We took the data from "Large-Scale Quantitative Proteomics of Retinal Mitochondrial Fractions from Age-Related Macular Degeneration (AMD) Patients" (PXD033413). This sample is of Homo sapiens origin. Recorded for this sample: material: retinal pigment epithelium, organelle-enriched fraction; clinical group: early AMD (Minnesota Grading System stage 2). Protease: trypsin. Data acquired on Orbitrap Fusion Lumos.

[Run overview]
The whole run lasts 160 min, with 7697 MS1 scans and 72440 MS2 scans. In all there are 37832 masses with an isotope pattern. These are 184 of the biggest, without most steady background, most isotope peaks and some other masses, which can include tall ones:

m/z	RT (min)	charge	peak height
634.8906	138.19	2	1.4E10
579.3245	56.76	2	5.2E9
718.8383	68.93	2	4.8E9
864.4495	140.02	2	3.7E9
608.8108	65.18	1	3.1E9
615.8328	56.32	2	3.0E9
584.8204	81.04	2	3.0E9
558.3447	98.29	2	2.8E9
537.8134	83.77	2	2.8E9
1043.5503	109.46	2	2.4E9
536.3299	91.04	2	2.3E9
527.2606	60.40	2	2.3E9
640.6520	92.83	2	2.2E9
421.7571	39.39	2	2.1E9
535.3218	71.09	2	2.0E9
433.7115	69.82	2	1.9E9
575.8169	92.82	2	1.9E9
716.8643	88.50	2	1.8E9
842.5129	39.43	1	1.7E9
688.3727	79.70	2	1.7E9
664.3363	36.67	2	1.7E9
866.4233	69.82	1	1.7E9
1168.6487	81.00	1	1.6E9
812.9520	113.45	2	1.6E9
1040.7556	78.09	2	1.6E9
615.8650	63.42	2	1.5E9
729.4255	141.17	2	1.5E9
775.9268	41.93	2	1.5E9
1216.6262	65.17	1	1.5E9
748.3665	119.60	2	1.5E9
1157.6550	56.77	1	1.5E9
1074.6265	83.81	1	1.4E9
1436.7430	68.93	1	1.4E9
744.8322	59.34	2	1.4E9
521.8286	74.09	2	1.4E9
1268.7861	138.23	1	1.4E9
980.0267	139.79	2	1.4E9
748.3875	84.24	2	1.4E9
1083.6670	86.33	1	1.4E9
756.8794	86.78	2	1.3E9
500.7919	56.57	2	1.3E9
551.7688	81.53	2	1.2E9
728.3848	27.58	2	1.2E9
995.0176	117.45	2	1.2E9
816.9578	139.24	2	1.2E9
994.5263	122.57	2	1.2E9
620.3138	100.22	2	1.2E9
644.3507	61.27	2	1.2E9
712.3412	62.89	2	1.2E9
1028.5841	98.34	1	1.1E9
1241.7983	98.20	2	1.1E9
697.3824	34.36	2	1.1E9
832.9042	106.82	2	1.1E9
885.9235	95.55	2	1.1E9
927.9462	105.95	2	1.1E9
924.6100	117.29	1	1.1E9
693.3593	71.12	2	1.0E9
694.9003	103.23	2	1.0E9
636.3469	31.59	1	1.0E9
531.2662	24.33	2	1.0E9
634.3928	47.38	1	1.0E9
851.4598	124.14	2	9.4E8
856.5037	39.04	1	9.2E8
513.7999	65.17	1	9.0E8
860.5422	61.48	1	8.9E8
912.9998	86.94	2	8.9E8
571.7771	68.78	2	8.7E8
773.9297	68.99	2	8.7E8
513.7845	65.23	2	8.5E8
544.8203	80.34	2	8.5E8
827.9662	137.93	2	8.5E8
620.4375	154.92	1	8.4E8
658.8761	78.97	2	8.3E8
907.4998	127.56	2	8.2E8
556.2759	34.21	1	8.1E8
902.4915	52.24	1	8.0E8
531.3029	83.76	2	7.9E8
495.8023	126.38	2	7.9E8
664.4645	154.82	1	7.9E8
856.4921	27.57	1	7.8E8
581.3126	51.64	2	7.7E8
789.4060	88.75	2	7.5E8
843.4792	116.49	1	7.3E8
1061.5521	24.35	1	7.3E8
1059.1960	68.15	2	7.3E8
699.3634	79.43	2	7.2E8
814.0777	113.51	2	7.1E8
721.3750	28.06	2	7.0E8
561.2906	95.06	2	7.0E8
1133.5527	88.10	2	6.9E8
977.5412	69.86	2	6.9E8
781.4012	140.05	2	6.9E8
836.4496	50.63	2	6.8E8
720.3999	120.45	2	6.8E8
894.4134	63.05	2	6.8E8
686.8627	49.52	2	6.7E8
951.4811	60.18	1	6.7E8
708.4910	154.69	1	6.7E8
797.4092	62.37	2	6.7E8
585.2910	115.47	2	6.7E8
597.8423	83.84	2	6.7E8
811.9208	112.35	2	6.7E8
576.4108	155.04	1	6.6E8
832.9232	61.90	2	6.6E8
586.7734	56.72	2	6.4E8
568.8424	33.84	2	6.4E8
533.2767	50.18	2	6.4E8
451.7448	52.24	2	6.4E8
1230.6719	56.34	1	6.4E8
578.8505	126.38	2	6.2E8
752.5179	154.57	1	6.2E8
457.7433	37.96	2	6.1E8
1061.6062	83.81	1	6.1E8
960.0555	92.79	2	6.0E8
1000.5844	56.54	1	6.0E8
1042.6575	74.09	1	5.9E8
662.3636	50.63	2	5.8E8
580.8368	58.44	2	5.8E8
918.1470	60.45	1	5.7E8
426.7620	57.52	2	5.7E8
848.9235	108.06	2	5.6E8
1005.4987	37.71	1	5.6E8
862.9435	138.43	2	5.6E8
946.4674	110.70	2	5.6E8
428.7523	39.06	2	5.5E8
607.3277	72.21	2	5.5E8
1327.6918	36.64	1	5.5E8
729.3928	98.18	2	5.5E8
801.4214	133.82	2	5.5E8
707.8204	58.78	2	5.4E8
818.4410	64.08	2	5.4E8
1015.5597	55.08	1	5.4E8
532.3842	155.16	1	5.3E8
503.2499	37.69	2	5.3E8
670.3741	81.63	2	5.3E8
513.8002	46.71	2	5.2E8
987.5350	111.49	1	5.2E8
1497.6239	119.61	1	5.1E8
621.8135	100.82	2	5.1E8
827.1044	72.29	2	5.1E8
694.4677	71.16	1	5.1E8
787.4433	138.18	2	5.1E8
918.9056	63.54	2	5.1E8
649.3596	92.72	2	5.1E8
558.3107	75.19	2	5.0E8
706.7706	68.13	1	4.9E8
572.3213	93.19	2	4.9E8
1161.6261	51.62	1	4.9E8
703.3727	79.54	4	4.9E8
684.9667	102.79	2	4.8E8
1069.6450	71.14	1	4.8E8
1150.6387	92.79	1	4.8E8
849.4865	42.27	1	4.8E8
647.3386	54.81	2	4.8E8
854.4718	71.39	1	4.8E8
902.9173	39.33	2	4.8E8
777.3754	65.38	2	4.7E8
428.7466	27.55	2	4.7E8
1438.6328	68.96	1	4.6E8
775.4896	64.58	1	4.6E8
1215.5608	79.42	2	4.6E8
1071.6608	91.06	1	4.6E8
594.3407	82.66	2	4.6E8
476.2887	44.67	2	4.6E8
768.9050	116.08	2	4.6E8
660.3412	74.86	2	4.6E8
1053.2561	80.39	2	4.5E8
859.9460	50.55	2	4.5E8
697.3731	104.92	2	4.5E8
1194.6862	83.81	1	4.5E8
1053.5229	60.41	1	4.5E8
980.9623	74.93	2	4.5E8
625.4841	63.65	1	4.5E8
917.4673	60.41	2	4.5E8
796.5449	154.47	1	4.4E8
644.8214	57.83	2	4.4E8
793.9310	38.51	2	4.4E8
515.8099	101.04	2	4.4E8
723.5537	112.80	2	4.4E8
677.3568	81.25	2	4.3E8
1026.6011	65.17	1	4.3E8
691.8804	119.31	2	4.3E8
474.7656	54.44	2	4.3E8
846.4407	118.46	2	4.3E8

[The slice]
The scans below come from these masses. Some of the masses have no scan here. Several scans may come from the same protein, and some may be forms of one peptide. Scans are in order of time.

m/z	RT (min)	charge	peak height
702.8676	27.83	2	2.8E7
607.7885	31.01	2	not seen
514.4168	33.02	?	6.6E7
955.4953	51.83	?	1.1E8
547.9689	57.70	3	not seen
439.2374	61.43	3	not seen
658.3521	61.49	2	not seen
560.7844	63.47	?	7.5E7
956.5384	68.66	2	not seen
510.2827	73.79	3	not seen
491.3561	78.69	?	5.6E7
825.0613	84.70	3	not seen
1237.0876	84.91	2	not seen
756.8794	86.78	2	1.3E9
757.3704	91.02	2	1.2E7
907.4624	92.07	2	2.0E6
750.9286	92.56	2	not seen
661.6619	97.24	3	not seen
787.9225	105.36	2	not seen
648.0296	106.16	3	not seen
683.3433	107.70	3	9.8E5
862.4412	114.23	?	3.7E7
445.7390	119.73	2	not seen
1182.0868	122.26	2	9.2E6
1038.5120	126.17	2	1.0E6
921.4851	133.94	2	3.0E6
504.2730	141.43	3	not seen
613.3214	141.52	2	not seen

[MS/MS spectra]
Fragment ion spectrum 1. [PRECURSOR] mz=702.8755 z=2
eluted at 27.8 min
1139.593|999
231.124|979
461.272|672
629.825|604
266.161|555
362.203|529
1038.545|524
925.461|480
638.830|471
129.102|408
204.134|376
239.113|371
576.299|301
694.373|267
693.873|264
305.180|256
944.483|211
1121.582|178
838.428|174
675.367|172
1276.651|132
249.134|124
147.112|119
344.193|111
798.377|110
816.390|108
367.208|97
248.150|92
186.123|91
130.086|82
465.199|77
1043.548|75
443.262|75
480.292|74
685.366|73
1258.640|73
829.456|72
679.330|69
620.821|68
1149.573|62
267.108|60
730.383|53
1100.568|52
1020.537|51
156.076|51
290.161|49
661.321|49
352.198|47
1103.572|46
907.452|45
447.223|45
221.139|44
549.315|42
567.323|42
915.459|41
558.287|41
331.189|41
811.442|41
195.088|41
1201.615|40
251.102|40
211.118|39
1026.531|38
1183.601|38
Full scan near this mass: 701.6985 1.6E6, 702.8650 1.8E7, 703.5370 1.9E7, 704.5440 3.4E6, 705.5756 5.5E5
Peak labels:
- y1-H2O, 129.102
- y1-NH3, 130.086
- y1, 147.112
- y2-H2O, 186.123
- y2, 204.134
- int HT-CO, 211.118
- int HT, 239.113
- b2-H2O, 248.150
- b2-NH3, 249.134
- int SY, 251.102
- b2, 266.161
- y3, 305.180
- y4-H2O, 344.193
- int HTL, 352.198
- y4, 362.203
- b3, 367.208
- y5-H2O, 443.262
- y5, 461.272
- int SYVD, 465.199
- b4, 480.292
- b5-H2O, 549.315
- y6-H2O, 558.287
- b5, 567.323
- y6, 576.299
- b12-H2O++, 620.821
- b12++, 629.825
- y12++, 638.830
- y7, 675.367
- precursor-H2O++, 693.873
- precursor-H2O++ 13C, 694.373
- b6, 730.383
- b7-H2O, 811.442
- b7, 829.456
- y8, 838.428
- y9-H2O, 907.452
- y9, 925.461
- b8, 944.483
- y10-H2O, 1020.537
- b9-NH3, 1026.531
- y10, 1038.545
- b9, 1043.548
- b10, 1100.568
- y11-H2O, 1121.582
- y11, 1139.593
- b11-H2O, 1183.601
- b11, 1201.615
- b12, 1258.640
- y12, 1276.651
Top hit: KHTLSYVDVGTGK
P(correct): 99%

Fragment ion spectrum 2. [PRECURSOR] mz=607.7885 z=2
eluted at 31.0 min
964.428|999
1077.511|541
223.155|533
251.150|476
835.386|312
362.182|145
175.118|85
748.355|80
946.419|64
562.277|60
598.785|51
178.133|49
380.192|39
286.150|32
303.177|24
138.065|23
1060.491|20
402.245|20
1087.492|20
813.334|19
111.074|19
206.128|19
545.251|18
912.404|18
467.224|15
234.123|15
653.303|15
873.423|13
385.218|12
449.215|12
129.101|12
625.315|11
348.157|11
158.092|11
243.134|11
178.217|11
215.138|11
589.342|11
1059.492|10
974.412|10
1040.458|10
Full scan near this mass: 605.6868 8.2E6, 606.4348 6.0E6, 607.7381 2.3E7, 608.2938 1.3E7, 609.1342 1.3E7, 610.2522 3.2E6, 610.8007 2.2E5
Peak labels:
- y1-NH3, 158.092
- y1, 175.118
- int LE-CO, 215.138
- a2, 223.155
- int LE, 243.134
- b2, 251.150
- y2-NH3, 286.150
- y2, 303.177
- b3-H2O, 362.182
- b3, 380.192
- y3-NH3, 385.218
- y3, 402.245
- b4-H2O, 449.215
- b4, 467.224
- y4-NH3, 545.251
- y4, 562.277
- precursor-H2O++, 598.785
- b5, 653.303
- y5, 748.355
- b6, 813.334
- y6, 835.386
- b7, 912.404
- y7-H2O, 946.419
- y7, 964.428
- b8, 1040.458
- y8-NH3, 1060.491
- y8, 1077.511
Top hit: HLESWC(+57.02)VQR
P(correct): 99%

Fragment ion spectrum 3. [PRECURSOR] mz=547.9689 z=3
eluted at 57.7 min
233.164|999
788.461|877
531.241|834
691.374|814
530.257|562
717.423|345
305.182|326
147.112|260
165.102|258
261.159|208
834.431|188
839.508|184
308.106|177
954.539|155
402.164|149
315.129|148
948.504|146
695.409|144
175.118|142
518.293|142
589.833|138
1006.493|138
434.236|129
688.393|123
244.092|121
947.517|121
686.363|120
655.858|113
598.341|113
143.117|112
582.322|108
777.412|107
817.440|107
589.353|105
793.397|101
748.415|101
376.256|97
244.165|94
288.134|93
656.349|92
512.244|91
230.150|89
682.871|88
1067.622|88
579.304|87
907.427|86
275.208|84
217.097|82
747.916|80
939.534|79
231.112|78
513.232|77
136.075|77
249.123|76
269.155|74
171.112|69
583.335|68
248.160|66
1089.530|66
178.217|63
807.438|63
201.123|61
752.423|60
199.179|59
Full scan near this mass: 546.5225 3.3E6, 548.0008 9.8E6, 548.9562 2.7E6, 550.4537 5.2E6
Peak labels:
- y1, 147.112
- a2, 233.164
- b2, 261.159
- y2, 275.208
- int ADQ, 315.129
- y3, 376.256
- y10-NH3++, 589.833
- y10++, 598.341
- y11++, 655.858
- y12-NH3++, 682.871
- y12++, 691.374
- y13++, 747.916
- y13++ 13C, 748.415
- y7, 839.508
- y8, 954.539
- y9, 1067.622
Top hit: FIADQLDHLNVTKK
P(correct): 99%

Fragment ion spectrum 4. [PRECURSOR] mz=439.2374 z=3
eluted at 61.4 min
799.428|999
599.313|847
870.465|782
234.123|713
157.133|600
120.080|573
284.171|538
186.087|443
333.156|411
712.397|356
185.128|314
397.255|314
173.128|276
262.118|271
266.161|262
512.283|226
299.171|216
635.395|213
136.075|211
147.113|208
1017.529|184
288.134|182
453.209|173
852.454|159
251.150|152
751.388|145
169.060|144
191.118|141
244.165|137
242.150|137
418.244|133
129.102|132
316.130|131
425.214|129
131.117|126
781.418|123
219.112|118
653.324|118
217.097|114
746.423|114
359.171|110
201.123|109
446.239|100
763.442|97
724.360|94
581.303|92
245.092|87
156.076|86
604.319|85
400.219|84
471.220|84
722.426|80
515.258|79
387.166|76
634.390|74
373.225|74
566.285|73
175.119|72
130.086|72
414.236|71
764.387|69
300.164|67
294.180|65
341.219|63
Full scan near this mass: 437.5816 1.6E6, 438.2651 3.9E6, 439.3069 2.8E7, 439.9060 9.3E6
Peak labels:
- imm(F), 120.080
- y1-H2O, 129.102
- y1-NH3, 130.086
- y1, 147.113
- a2, 157.133
- int SL-CO, 173.128
- b2, 185.128
- int AN, 186.087
- int FA-CO, 191.118
- int SL, 201.123
- int FA, 219.112
- int NF-CO, 234.123
- int LH, 251.150
- int NF, 262.118
- y2-H2O, 266.161
- y2, 284.171
- b3, 299.171
- y5++, 300.164
- int ANF, 333.156
- y3, 397.255
- y7++, 400.219
- a4, 418.244
- b4, 446.239
- int SDLH, 453.209
- y4, 512.283
- y5-H2O, 581.303
- y5, 599.313
- y6, 712.397
- y7-H2O, 781.418
- y7, 799.428
- y8-H2O, 852.454
- y8, 870.465
- y9, 1017.529
Top hit: LANFASLSDLHK
P(correct): 99%

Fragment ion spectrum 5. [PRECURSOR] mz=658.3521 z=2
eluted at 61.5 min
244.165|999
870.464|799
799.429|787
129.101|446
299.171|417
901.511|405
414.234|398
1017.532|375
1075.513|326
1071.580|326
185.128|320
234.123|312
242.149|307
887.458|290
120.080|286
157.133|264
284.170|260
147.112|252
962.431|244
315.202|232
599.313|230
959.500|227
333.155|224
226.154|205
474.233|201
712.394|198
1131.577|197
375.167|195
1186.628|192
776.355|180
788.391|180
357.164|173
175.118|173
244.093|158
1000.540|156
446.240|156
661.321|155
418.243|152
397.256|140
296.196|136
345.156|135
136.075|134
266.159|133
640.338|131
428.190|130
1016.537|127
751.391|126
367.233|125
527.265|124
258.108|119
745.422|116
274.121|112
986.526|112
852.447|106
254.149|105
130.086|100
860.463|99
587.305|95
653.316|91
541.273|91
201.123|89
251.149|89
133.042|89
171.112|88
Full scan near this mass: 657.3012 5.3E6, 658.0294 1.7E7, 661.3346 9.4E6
Same neutral mass as scan 4, in a different charge state and at about the same time. The peaks in common include that scan's y1, y2, y3, y5, y6, y7, y8 and y9.
Peak labels:
- imm(F), 120.080
- y1-H2O, 129.101
- y1-NH3, 130.086
- y1, 147.112
- a2, 157.133
- b2, 185.128
- y2-H2O, 266.159
- y2, 284.170
- b3, 299.171
- int ANF, 333.155
- y3, 397.256
- a4, 418.243
- b4, 446.240
- y5, 599.313
- y6, 712.394
- y7, 799.429
- y8-H2O, 852.447
- y8, 870.464
- y9, 1017.532
- y10, 1131.577
Top hit: LANFASLSDLHK
P(correct): 99%
Likely co-fragmented peptide: LQIWDTAGQER (2+, m/z 658.83): y1 175.118, b2 242.149, y6 661.321, y7 776.355, y8 962.431, y9 1075.513

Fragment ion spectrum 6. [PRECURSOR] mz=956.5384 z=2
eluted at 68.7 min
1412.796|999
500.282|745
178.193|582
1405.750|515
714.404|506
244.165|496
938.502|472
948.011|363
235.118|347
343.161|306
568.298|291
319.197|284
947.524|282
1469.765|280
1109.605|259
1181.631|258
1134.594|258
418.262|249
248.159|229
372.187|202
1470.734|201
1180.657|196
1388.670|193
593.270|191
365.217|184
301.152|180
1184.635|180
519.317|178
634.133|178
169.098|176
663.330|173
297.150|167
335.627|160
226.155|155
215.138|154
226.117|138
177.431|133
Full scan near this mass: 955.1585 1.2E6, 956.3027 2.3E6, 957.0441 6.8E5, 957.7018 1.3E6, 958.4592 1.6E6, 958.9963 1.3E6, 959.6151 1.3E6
Peak labels:
- b2-NH3, 169.098
- y2, 248.159
- b3, 301.152
- y3, 319.197
- int DNL, 343.161
- b4, 372.187
- y4, 418.262
- b5, 500.282
- y5, 519.317
- precursor-H2O++, 947.524
- precursor-NH3++, 948.011
- b11, 1181.631
- y13, 1412.796
Top hit: KGDAKPEDNLLVLTVATK
P(correct): 90%

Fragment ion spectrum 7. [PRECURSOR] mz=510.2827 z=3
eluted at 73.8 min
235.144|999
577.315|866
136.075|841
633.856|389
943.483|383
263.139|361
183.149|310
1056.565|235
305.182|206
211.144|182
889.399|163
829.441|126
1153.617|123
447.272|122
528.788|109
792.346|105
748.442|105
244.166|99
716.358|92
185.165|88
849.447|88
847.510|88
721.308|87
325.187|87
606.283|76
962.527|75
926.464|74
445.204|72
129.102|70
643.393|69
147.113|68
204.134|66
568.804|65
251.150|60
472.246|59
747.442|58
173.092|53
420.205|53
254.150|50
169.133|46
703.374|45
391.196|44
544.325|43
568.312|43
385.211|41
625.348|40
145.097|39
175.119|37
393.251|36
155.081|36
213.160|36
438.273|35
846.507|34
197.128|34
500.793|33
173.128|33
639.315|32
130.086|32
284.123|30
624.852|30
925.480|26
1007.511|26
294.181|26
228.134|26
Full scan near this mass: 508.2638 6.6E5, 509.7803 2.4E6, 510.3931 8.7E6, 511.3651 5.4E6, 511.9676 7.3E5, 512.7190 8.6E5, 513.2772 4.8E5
Peak labels:
- y1-H2O, 129.102
- y1-NH3, 130.086
- imm(Y), 136.075
- y1, 147.113
- int LP-CO, 183.149
- int VL-CO, 185.165
- y2, 204.134
- int LP, 211.144
- int VL, 213.160
- int LN, 228.134
- a2, 235.144
- b2, 263.139
- y3, 305.182
- int PLN, 325.187
- y11+++, 385.211
- y4, 420.205
- int LPLN, 438.273
- y9++, 472.246
- y10++, 528.788
- y11-H2O++, 568.312
- y11-NH3++, 568.804
- y11++, 577.315
- y12-H2O++, 624.852
- y12-NH3++, 625.348
- y12++, 633.856
- y7, 716.358
- y8, 829.441
- y9-H2O, 925.480
- y9-NH3, 926.464
- y9, 943.483
- y10, 1056.565
- y11, 1153.617
Top hit: YVLPLNID(-18.01)KADTGK
P(correct): 75%
Other candidates: YVLPLNIDKAD(-18.01)TGK (confidence 10%)

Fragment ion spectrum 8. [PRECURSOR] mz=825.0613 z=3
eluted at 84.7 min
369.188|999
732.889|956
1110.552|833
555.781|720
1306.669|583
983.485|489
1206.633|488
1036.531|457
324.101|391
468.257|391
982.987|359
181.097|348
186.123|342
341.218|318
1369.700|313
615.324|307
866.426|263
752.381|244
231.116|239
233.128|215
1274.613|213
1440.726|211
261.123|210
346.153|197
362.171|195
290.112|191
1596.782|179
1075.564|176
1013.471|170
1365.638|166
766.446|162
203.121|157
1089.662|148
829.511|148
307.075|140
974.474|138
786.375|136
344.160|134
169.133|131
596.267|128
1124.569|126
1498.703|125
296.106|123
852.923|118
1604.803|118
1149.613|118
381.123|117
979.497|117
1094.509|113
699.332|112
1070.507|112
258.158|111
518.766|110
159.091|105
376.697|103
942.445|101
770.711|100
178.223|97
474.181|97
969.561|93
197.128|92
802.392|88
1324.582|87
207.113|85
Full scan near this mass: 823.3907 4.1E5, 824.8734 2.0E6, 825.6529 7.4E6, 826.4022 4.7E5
Peak labels:
- a2, 296.106
- b2, 324.101
- int GLGL, 341.218
- int PYT-H2O, 344.160
- int C(+57.02)GK, 346.153
- int PYT, 362.171
- y3, 369.188
- y6++, 376.697
- b3, 381.123
- y4, 468.257
- y9++, 518.766
- int PYTYA, 596.267
- y5, 615.324
- y6, 752.381
- y20+++, 770.711
- y14++, 802.392
- y15++, 852.923
- y7, 866.426
- y17-NH3++, 974.474
- y8, 979.497
- y17++, 982.987
- y17++ 13C, 983.485
- y9, 1036.531
- y10, 1149.613
- y11, 1206.633
- b11, 1324.582
- y12, 1369.700
- y13, 1440.726
Top hit: YC(+57.02)GKPYTYAYGLGLNHFVPD(-18.01)R
P(correct): 85%

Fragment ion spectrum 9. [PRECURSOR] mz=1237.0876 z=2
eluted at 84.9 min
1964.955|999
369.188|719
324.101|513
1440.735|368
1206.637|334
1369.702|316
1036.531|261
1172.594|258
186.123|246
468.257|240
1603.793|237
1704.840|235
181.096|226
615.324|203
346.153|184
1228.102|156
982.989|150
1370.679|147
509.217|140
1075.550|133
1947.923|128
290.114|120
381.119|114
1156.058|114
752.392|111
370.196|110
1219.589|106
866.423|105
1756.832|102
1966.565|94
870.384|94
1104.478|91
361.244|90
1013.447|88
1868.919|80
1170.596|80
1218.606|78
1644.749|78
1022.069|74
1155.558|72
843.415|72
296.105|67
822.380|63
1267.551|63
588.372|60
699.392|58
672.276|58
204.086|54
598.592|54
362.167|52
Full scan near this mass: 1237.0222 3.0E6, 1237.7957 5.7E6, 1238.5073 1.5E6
The same neutral mass as scan 8, at another charge and at about the same time. The peaks in common include that scan's y5, y6, y7, y9, y11, y12, y13 and y17++.
Peak labels:
- int GK, 186.123
- a2, 296.105
- b2, 324.101
- int C(+57.02)GK, 346.153
- y3, 369.188
- b3, 381.119
- y4, 468.257
- b4, 509.217
- y5, 615.324
- y6, 752.392
- y7, 866.423
- b7, 870.384
- y17++, 982.989
- y9, 1036.531
- y19++, 1075.550
- b9, 1104.478
- y20++, 1155.558
- y20++ 13C, 1156.058
- y11, 1206.637
- precursor-H2O++, 1228.102
- b10, 1267.551
- y12, 1369.702
- y13, 1440.735
- y14, 1603.793
- y15, 1704.840
- y17-NH3, 1947.923
- y17, 1964.955
Top hit: YC(+57.02)GKPYTYAYGLGLNHFVPD(-18.01)R
P(correct): 80%

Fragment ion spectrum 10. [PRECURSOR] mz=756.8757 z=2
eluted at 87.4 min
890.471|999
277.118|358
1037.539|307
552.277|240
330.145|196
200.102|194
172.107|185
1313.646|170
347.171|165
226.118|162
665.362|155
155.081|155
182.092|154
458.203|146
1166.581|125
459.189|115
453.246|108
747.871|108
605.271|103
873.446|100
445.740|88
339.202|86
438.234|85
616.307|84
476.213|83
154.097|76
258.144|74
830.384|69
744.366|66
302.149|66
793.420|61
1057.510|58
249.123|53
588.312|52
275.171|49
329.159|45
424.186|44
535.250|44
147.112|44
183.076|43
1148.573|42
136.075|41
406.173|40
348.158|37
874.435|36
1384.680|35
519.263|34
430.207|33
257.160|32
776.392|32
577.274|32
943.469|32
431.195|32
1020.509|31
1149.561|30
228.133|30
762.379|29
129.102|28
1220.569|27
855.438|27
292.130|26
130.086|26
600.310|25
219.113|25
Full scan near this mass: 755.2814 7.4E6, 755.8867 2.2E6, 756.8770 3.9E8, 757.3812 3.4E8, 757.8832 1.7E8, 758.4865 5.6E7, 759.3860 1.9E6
Peak labels:
- y1-H2O, 129.102
- y1-NH3, 130.086
- imm(Y), 136.075
- y1, 147.112
- a2, 172.107
- b2-H2O, 182.092
- b2-NH3, 183.076
- b2, 200.102
- int AF, 219.113
- int PQ, 226.118
- int IN, 228.133
- int FE-CO, 249.123
- y2-H2O, 257.160
- y2-NH3, 258.144
- y2, 275.171
- int FE, 277.118
- int YQ, 292.130
- b3-H2O, 329.159
- b3-NH3, 330.145
- int PQI, 339.202
- b3, 347.171
- int NYQ, 406.173
- int FEF, 424.186
- y3, 438.234
- y7++, 445.740
- int PQIN, 453.246
- b4-H2O, 458.203
- b4-NH3, 459.189
- b4, 476.213
- y4-NH3, 535.250
- y4, 552.277
- b5-H2O, 605.271
- int PQINY, 616.307
- y5, 665.362
- int PQINYQ, 744.366
- precursor-H2O++, 747.871
- y6-NH3, 776.392
- y6, 793.420
- b7-H2O, 830.384
- y7-NH3, 873.446
- y7, 890.471
- b8-H2O, 943.469
- y8-NH3, 1020.509
- y8, 1037.539
- b9-H2O, 1057.510
- y9-H2O, 1148.573
- y9-NH3, 1149.561
- y9, 1166.581
- b10-H2O, 1220.569
- y10, 1313.646
- y11, 1384.680
Top hit: QAFEFPQINYQK
P(correct): 99%

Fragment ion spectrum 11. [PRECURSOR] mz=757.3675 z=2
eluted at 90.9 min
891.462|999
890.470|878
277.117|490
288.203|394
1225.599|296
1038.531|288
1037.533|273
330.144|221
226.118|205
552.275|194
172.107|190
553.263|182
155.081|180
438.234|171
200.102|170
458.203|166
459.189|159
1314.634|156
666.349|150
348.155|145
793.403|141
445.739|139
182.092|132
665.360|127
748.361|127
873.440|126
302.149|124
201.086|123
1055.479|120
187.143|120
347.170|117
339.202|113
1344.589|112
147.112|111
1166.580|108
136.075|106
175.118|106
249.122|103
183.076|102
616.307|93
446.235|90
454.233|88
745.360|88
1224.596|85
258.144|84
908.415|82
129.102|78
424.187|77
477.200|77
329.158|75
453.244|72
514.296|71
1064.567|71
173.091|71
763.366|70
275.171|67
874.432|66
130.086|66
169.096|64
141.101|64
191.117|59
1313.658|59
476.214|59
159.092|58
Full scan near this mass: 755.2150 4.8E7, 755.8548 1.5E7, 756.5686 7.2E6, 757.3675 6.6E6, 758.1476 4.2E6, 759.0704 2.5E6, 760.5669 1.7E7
Peak labels:
- y1-H2O, 129.102
- y1-NH3, 130.086
- imm(Y), 136.075
- y1, 147.112
- a2, 172.107
- b2-H2O, 182.092
- b2-NH3, 183.076
- b2, 200.102
- int PQ, 226.118
- int FE-CO, 249.122
- y2-NH3, 258.144
- y2, 275.171
- int FE, 277.117
- b3-H2O, 329.158
- b3-NH3, 330.144
- int PQI, 339.202
- b3, 347.170
- int AFE, 348.155
- int FEF, 424.187
- y3, 438.234
- y7++, 446.235
- b4-H2O, 458.203
- b4-NH3, 459.189
- b4, 476.214
- y4, 553.263
- y5, 666.349
- precursor-H2O++, 748.361
- y7-NH3, 874.432
- y7, 891.462
- y8, 1038.531
- y10, 1314.634
Top hit: QAFEFPQIN(+0.98)YQK
P(correct): 50%
Other candidates: QAFEFPQ(+0.98)INYQK (confidence 40%)

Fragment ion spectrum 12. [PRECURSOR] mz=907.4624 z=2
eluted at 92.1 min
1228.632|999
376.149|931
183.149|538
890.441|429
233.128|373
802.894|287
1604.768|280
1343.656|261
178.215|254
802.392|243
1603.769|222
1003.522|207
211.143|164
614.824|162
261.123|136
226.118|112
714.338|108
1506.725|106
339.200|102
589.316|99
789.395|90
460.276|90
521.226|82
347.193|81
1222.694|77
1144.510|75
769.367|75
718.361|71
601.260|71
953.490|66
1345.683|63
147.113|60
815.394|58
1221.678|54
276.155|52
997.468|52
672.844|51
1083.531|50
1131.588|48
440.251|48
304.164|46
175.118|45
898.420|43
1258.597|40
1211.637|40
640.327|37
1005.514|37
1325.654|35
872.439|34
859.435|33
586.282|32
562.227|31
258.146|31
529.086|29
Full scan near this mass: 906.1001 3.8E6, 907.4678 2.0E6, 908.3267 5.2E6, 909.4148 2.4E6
Peak labels:
- y1, 147.113
- a2, 183.149
- b2, 211.143
- int PQ, 226.118
- int PY-CO, 233.128
- y2-H2O, 258.146
- int PY, 261.123
- y2, 276.155
- int PQI, 339.200
- y3, 347.193
- int PYD, 376.149
- int PQIT, 440.251
- y4, 460.276
- b5, 586.282
- y5, 589.316
- int PYDPQ, 601.260
- y11++, 614.824
- int PQITAE, 640.327
- int PYDPQI, 714.338
- y6, 718.361
- y7, 789.395
- y14++, 802.392
- y14++ 13C, 802.894
- y8-H2O, 872.439
- y8, 890.441
- y9, 1003.522
- y10, 1131.588
- y11-NH3, 1211.637
- y11, 1228.632
- y12-H2O, 1325.654
- y12, 1343.656
- y13, 1506.725
- y14, 1603.769
- y14 13C, 1604.768
Top hit: PIPYDPQITAEELAEK
P(correct): 98%

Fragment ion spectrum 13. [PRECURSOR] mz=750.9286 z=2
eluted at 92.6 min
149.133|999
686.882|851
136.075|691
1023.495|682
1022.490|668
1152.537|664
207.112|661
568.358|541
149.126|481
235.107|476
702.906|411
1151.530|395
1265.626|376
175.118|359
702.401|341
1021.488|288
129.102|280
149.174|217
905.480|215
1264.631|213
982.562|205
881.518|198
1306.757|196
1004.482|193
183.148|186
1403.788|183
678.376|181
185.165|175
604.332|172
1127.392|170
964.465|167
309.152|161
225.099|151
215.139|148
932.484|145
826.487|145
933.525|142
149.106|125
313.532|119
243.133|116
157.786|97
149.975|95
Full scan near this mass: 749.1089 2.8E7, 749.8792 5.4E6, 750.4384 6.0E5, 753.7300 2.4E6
Peak labels:
- y1-H2O, 129.102
- b4, 309.152
- y5, 568.358
- y14++, 702.401
- y14++ 13C, 702.906
- y8, 881.518
- y9, 982.562
- y13, 1306.757
- y14, 1403.788
Top hit: PPGGPLTEALPPARK
P(correct): 90%

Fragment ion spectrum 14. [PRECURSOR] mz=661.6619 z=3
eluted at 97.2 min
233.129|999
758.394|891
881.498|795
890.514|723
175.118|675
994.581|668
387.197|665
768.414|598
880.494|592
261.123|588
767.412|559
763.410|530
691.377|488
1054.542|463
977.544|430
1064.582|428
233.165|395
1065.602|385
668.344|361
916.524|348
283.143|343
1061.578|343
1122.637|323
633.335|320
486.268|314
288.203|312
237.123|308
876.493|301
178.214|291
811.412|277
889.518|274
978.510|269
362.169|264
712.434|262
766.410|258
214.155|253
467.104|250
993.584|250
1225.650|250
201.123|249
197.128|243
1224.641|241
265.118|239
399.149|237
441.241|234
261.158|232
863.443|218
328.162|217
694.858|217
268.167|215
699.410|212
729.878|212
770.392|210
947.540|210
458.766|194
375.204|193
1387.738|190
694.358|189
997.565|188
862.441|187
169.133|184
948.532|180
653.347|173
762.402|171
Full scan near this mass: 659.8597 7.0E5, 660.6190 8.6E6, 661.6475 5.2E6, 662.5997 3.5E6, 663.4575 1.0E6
Peak labels:
- y1, 175.118
- a2, 233.129
- b2, 261.123
- b3, 362.169
- y3, 387.197
- y4, 486.268
- y5, 633.335
- y12++, 694.358
- y12++ 13C, 694.858
- y13++, 729.878
- y6, 770.392
- y14++, 811.412
- y9, 1054.542
- y11, 1224.641
- y11 13C, 1225.650
Top hit: PYTYAYGLGLNHFVPDR
P(correct): 99%

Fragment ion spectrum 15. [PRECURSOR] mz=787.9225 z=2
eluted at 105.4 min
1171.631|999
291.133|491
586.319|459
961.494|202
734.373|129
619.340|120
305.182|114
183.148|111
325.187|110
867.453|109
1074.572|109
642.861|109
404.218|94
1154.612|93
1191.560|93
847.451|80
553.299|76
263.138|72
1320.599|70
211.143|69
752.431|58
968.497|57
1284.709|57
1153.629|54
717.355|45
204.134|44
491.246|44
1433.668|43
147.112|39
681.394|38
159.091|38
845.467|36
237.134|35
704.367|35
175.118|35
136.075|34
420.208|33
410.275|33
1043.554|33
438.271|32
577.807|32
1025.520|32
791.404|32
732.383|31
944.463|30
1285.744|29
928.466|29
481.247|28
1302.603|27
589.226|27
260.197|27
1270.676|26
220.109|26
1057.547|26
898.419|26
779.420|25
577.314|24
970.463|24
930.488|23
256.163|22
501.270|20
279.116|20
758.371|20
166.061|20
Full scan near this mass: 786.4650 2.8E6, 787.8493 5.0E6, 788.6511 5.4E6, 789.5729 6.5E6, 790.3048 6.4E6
Peak labels:
- imm(Y), 136.075
- y1, 147.112
- int LP-CO, 183.148
- y2, 204.134
- int LP, 211.143
- a2, 263.138
- b2, 291.133
- y3, 305.182
- int PLN, 325.187
- b3, 404.218
- y4, 420.208
- int LPLN, 438.271
- y9++, 481.247
- y5, 491.246
- b4, 501.270
- int PLNID, 553.299
- y11-H2O++, 577.314
- y11-NH3++, 577.807
- y11++, 586.319
- y6, 619.340
- y12++, 642.861
- int PLNIDK, 681.394
- y7, 734.373
- y8, 847.451
- y9-NH3, 944.463
- y9, 961.494
- y10-NH3, 1057.547
- y10, 1074.572
- y11-H2O, 1153.629
- y11-NH3, 1154.612
- y11, 1171.631
- b11, 1270.676
- y12, 1284.709
Top hit: (+27.99)-YVLPLNIDKADTGK
P(correct): 85%

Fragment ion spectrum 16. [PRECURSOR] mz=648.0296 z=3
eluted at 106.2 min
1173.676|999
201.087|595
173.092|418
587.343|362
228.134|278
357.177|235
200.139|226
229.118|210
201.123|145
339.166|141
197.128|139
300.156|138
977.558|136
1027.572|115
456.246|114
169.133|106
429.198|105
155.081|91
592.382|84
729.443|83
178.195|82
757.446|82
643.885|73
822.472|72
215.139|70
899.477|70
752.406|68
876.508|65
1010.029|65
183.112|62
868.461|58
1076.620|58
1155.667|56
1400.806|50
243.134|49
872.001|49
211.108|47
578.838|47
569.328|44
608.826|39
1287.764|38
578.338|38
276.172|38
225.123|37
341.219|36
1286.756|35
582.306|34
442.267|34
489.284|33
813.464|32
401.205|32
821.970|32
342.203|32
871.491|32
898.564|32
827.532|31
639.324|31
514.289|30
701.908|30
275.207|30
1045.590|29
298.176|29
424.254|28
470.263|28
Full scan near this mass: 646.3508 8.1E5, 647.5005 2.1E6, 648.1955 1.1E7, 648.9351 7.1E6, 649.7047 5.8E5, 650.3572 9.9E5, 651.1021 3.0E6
Peak labels:
- int PV-CO, 169.133
- a2, 173.092
- int VT-H2O, 183.112
- int PV, 197.128
- int IN-CO, 200.139
- b2, 201.087
- int VT, 201.123
- int EV-H2O, 211.108
- int EI-CO, 215.139
- int EI-H2O, 225.123
- int IN, 228.134
- int EV, 229.118
- int EI, 243.134
- y2, 275.207
- int FK, 276.172
- int PVT, 298.176
- b3, 300.156
- int EIN-H2O, 339.166
- int INI, 341.219
- int VEI, 342.203
- int EIN, 357.177
- a4, 401.205
- int NIPV, 424.254
- b4, 429.198
- int VEIN, 456.246
- int EINI, 470.263
- y8++, 489.284
- y10-H2O++, 578.338
- y10-H2O++ 13C, 578.838
- int PVTFH, 582.306
- y10++, 587.343
- y5, 592.382
- int PVTFHG, 639.324
- y11++, 643.885
- y6, 729.443
- y13++, 757.446
- y14-NH3++, 813.464
- y14++, 821.970
- y7, 876.508
- y8, 977.558
- y9, 1076.620
- y10-H2O, 1155.667
- y10, 1173.676
- y11, 1286.756
- y11 13C, 1287.764
- y12, 1400.806
Top hit: AEVEINIPVTFHGLFKK
P(correct): 99%

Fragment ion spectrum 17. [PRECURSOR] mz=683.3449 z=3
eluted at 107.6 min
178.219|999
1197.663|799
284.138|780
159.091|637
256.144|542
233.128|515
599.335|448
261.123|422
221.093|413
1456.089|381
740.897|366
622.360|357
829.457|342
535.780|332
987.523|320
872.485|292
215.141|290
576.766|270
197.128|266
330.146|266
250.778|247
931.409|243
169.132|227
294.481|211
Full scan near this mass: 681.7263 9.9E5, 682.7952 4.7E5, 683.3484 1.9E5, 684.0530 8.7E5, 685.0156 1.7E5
Peak labels:
- imm(W), 159.091
- b2, 221.093
- y10++, 599.335
- y5, 622.360
- y12++, 740.897
- y7, 872.485
- y8, 987.523
- y10, 1197.663
Top hit: YGSPYPWPLN(+0.98)HILAYQK
P(correct): 90%

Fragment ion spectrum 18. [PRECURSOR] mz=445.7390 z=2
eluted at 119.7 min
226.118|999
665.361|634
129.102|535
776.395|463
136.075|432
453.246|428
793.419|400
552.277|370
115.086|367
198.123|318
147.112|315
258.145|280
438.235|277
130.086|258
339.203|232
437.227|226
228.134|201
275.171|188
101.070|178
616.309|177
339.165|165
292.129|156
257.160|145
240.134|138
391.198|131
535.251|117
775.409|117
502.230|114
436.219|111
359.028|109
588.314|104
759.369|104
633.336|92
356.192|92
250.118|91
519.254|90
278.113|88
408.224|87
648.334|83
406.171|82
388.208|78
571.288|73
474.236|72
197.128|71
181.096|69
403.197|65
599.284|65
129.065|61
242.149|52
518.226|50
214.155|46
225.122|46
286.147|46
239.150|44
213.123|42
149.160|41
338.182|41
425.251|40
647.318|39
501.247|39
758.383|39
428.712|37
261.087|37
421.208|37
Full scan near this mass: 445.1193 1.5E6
Against scan 10, this peptide measures about 622.27 Da lighter. Shared peaks include scan 10's y1, y2, y3, y4, y5 and y6.
Peak labels:
- imm(Q), 101.070
- y1-H2O, 129.102
- y1-NH3, 130.086
- imm(Y), 136.075
- y1, 147.112
- a2, 198.123
- int QI-CO, 214.155
- b2, 226.118
- int IN, 228.134
- int QI, 242.149
- int NY-CO, 250.118
- y2-H2O, 257.160
- y2-NH3, 258.145
- y2, 275.171
- int NY, 278.113
- int YQ, 292.129
- b3, 339.203
- int QIN, 356.192
- int INY, 391.198
- int NYQ, 406.171
- y3-NH3, 421.208
- a4, 425.251
- b4-NH3, 436.219
- precursor-NH3++, 437.227
- y3, 438.235
- b4, 453.246
- int QINY, 519.254
- y4-NH3, 535.251
- y4, 552.277
- a5, 588.314
- b5-NH3, 599.284
- b5, 616.309
- y5-NH3, 648.334
- y5, 665.361
- y6-NH3, 776.395
- y6, 793.419
Top hit: PQINYQK
P(correct): 99%

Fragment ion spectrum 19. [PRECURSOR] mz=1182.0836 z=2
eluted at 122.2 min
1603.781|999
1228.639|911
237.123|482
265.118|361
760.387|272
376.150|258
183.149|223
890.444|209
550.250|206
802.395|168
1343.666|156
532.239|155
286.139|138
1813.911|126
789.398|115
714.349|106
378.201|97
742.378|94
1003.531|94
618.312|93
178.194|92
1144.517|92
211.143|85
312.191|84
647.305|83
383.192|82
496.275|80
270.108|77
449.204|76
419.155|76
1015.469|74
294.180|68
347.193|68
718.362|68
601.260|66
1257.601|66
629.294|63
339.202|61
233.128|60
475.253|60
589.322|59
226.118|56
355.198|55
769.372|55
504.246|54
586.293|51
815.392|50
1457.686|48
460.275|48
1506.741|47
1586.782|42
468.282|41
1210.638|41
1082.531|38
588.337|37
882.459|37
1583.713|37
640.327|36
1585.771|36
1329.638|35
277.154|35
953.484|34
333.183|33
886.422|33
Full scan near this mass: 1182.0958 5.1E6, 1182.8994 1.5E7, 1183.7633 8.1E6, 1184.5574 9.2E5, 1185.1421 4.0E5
Compared with scan 12, this peptide measures about 549.24 Da heavier. Recurring here: that scan's y7, y8, y9, y11, y12, y13, y14 and y14++. Moved by the same mass: scan 12's b2 to 760.387 (b7 here).
Peak labels:
- int PI-CO, 183.149
- int PI, 211.143
- int PQ, 226.118
- a2, 237.123
- b2, 265.118
- int GDP, 270.108
- int YL, 277.154
- int LGD, 286.139
- int PQI, 339.202
- y3, 347.193
- int PYD, 376.150
- b3, 378.201
- int LGDP, 383.192
- int YLGD, 449.204
- y4, 460.275
- b5-H2O, 532.239
- b5, 550.250
- y5, 589.322
- int PYDPQ, 601.260
- b6-H2O, 629.294
- int PQITAE, 640.327
- b6, 647.305
- int PYDPQI, 714.349
- y6, 718.362
- b7-H2O, 742.378
- b7, 760.387
- y7, 789.398
- y14++, 802.395
- y8, 890.444
- y9, 1003.531
- y11-H2O, 1210.638
- y11, 1228.639
- y12, 1343.666
- y13, 1506.741
- y14-H2O, 1585.771
- y14-H2O 13C, 1586.782
- y14, 1603.781
- y16, 1813.911
Top hit: TYLGDPIPYDPQITAEELAEK
P(correct): 99%

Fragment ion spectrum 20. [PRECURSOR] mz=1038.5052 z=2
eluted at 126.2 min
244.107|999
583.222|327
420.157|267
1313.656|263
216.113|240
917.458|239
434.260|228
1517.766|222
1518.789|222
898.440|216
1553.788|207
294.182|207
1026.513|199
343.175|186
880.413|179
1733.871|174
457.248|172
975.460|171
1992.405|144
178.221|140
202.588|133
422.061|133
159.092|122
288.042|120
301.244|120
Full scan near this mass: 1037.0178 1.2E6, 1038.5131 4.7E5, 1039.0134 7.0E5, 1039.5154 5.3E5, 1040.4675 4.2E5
Peak labels:
- imm(W), 159.092
- a2, 216.113
- b2, 244.107
- b3, 343.175
- y4, 434.260
- y7-H2O, 880.413
- y7, 898.440
- y8, 1026.513
- y11, 1313.656
- y13, 1517.766
- y15, 1733.871
Top hit: GWVTDGFSSLKDYWSTVK
P(correct): 90%

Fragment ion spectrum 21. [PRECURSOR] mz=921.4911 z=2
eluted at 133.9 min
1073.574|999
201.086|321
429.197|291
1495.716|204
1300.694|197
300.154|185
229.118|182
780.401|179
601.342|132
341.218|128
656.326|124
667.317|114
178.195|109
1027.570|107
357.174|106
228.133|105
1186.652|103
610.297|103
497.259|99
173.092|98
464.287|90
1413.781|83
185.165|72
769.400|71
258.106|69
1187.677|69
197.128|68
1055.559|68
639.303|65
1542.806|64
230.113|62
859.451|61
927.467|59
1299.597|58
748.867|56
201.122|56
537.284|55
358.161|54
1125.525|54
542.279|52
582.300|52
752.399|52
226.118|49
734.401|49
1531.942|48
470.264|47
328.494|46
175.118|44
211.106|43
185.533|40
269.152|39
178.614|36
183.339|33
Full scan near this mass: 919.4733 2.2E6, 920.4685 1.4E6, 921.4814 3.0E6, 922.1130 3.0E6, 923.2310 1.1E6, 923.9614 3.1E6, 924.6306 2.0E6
Compared with scan 16, the neutral mass is about 100.10 Da lighter. Shared peaks include that scan's b2, b3 and b4. Moved by the same mass, divided by the ion's charge: scan 16's y10 to 1073.574 (y9 here), y10++ to 537.284 (y9++ here), y11 to 1186.652 (y10 here), y12 to 1300.694 (y11 here).
Peak labels:
- a2, 173.092
- int PV, 197.128
- b2, 201.086
- int EV-CO, 201.122
- int EV-H2O, 211.106
- int IN, 228.133
- int EV, 229.118
- b3, 300.154
- int INI, 341.218
- int EIN, 357.174
- int EVE, 358.161
- b4, 429.197
- y4, 464.287
- y9++, 537.284
- b5, 542.279
- y5, 601.342
- int PVT(+27.99)FH, 610.297
- b6-NH3, 639.303
- b6, 656.326
- int PVT(+27.99)FHG, 667.317
- b7, 769.400
- y7-H2O, 859.451
- y9-H2O, 1055.559
- y9, 1073.574
- y10, 1186.652
- y11, 1300.694
- y12, 1413.781
- y13, 1542.806
Top hit: AEVEINIPVT(+27.99)FHGLFK
P(correct): 85%

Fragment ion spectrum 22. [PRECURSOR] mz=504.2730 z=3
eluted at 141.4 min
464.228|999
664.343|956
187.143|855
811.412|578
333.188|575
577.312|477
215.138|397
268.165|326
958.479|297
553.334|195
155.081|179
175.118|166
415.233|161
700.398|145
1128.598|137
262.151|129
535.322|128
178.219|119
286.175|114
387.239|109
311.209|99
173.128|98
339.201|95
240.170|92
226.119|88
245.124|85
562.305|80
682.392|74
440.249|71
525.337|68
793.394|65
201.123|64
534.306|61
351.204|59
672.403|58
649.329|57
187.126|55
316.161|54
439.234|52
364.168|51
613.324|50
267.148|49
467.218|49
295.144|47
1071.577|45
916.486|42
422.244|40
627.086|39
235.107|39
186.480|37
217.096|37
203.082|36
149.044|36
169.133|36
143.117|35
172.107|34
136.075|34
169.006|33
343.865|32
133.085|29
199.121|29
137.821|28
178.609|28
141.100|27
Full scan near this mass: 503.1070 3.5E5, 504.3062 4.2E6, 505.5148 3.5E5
Peak labels:
- int PG, 155.081
- int SL-CO, 173.128
- y1, 175.118
- a2, 187.143
- int SL, 201.123
- int MA, 203.082
- b2, 215.138
- int FS-H2O, 217.096
- int APG, 226.119
- int FS, 235.107
- y2-NH3, 245.124
- y2, 262.151
- int FF-CO, 267.148
- b3-H2O, 268.165
- b3, 286.175
- int FF, 295.144
- y3-NH3, 316.161
- y3, 333.188
- int LAPG, 339.201
- int PGLF, 415.233
- b5, 440.249
- y4, 464.228
- a6, 525.337
- b6-H2O, 535.322
- b6, 553.334
- int PGLFF, 562.305
- y5, 577.312
- y11++, 613.324
- int PGLFFS, 649.329
- y6, 664.343
- a7, 672.403
- b7-H2O, 682.392
- b7, 700.398
- y7-H2O, 793.394
- y7, 811.412
- b9-H2O, 916.486
- y8, 958.479
Top hit: TLAPGLFFSLMASR
P(correct): 99%

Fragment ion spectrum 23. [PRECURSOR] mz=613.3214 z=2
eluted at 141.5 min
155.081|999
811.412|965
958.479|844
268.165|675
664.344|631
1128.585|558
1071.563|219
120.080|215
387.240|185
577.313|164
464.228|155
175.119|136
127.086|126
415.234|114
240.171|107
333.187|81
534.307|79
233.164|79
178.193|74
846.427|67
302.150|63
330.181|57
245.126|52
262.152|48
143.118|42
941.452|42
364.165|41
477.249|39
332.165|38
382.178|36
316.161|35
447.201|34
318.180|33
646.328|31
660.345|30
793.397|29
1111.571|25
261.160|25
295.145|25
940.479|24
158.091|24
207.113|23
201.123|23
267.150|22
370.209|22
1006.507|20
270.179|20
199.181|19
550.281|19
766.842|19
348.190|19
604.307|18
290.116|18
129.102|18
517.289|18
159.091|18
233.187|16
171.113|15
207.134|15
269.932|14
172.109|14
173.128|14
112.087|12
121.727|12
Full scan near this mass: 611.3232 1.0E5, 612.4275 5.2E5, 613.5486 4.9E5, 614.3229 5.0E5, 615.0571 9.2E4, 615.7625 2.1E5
Against scan 22, the neutral mass is about 285.17 Da lighter. Recurring here: that scan's y1, y2, y3, y4, y5, y6, y7 and y8. Shifted by that mass: that scan's b5 to 155.081 (b2 here), b6 to 268.165 (b3 here), b7 to 415.234 (b4 here).
Peak labels:
- imm(R-NH3), 112.087
- imm(F), 120.080
- a2, 127.086
- int GL-CO, 143.118
- b2, 155.081
- y1-NH3, 158.091
- int GL, 171.113
- int SL-CO, 173.128
- y1, 175.119
- int SL, 201.123
- int LF-CO, 233.164
- a3, 240.171
- y2-NH3, 245.126
- int LF, 261.160
- y2, 262.152
- int FF-CO, 267.150
- b3, 268.165
- int MAS, 290.116
- int FF, 295.145
- y3-NH3, 316.161
- int GLF, 318.180
- int FSL-H2O, 330.181
- int SLM, 332.165
- y3, 333.187
- int FSL, 348.190
- int FFS-H2O, 364.165
- int FFS, 382.178
- a4, 387.240
- b4, 415.234
- y4-NH3, 447.201
- y4, 464.228
- y5, 577.313
- y6-H2O, 646.328
- y6, 664.344
- y7-H2O, 793.397
- y7, 811.412
- y8-NH3, 941.452
- y8, 958.479
- y9, 1071.563
- y10, 1128.585
Top hit: PGLFFSLMASR
P(correct): 99%

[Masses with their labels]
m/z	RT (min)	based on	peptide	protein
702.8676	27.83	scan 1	KHTLSYVDVGTGK	SDHA
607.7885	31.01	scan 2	HLESWC(+57.02)VQR	NDUFB9
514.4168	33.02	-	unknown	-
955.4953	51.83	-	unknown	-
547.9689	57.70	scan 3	FIADQLDHLNVTKK	MRPL57
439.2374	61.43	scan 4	LANFASLSDLHK	NUDT19
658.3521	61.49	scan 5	LANFASLSDLHK	NUDT19
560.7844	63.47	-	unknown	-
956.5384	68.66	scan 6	KGDAKPEDNLLVLTVATK	PLOD1
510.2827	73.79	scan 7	YVLPLNID(-18.01)KADTGK (site uncertain)	RPE65
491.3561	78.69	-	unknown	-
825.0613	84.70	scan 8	YC(+57.02)GKPYTYAYGLGLNHFVPD(-18.01)R	RPE65
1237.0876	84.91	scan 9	YC(+57.02)GKPYTYAYGLGLNHFVPD(-18.01)R (uncertain)	RPE65, if the peptide is right
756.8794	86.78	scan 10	QAFEFPQINYQK	RPE65
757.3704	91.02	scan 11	QAFEFPQIN(+0.98)YQK (site uncertain)	RPE65
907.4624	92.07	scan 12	PIPYDPQITAEELAEK	TMEM68
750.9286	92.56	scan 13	PPGGPLTEALPPARK	NDUFB9
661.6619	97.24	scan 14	PYTYAYGLGLNHFVPDR	RPE65
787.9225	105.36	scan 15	(+27.99)-YVLPLNIDKADTGK	RPE65
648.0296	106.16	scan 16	AEVEINIPVTFHGLFKK	RPE65
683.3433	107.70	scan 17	YGSPYPWPLN(+0.98)HILAYQK	MTX2
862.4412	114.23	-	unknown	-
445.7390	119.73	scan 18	PQINYQK	RPE65
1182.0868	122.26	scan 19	TYLGDPIPYDPQITAEELAEK	TMEM68
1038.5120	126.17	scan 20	GWVTDGFSSLKDYWSTVK	APOC3
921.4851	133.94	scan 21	AEVEINIPVT(+27.99)FHGLFK	RPE65
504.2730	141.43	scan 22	TLAPGLFFSLMASR	DHRS7B
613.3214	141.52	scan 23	PGLFFSLMASR	DHRS7B

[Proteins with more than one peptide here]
- Scans 2 and 13: 2 peptides of NADH dehydrogenase [ubiquinone] 1 beta subcomplex subunit 9 (NDUFB9, Q9Y6M9). These scans cover residues 26-34 and 145-159 of its 179 residues.
- Scans 7, 8, 10, 11, 14, 15, 16, 18 and 21: 7 peptides of Retinoid isomerohydrolase (RPE65, Q16518). These scans cover residues 368-381, 414-446 and 516-532 of its 533 residues. Scan 9 may belong here too.
- Scans 12 and 19: 2 peptides of DGAT1/2-independent enzyme synthesizing storage lipids (TMEM68, Q96MH6). These scans cover residues 276-296 of its 324 residues.
- Scans 22 and 23: 2 peptides of Dehydrogenase/reductase SDR family member 7B (DHRS7B, Q6IAN0). These scans cover residues 302-315 of its 325 residues.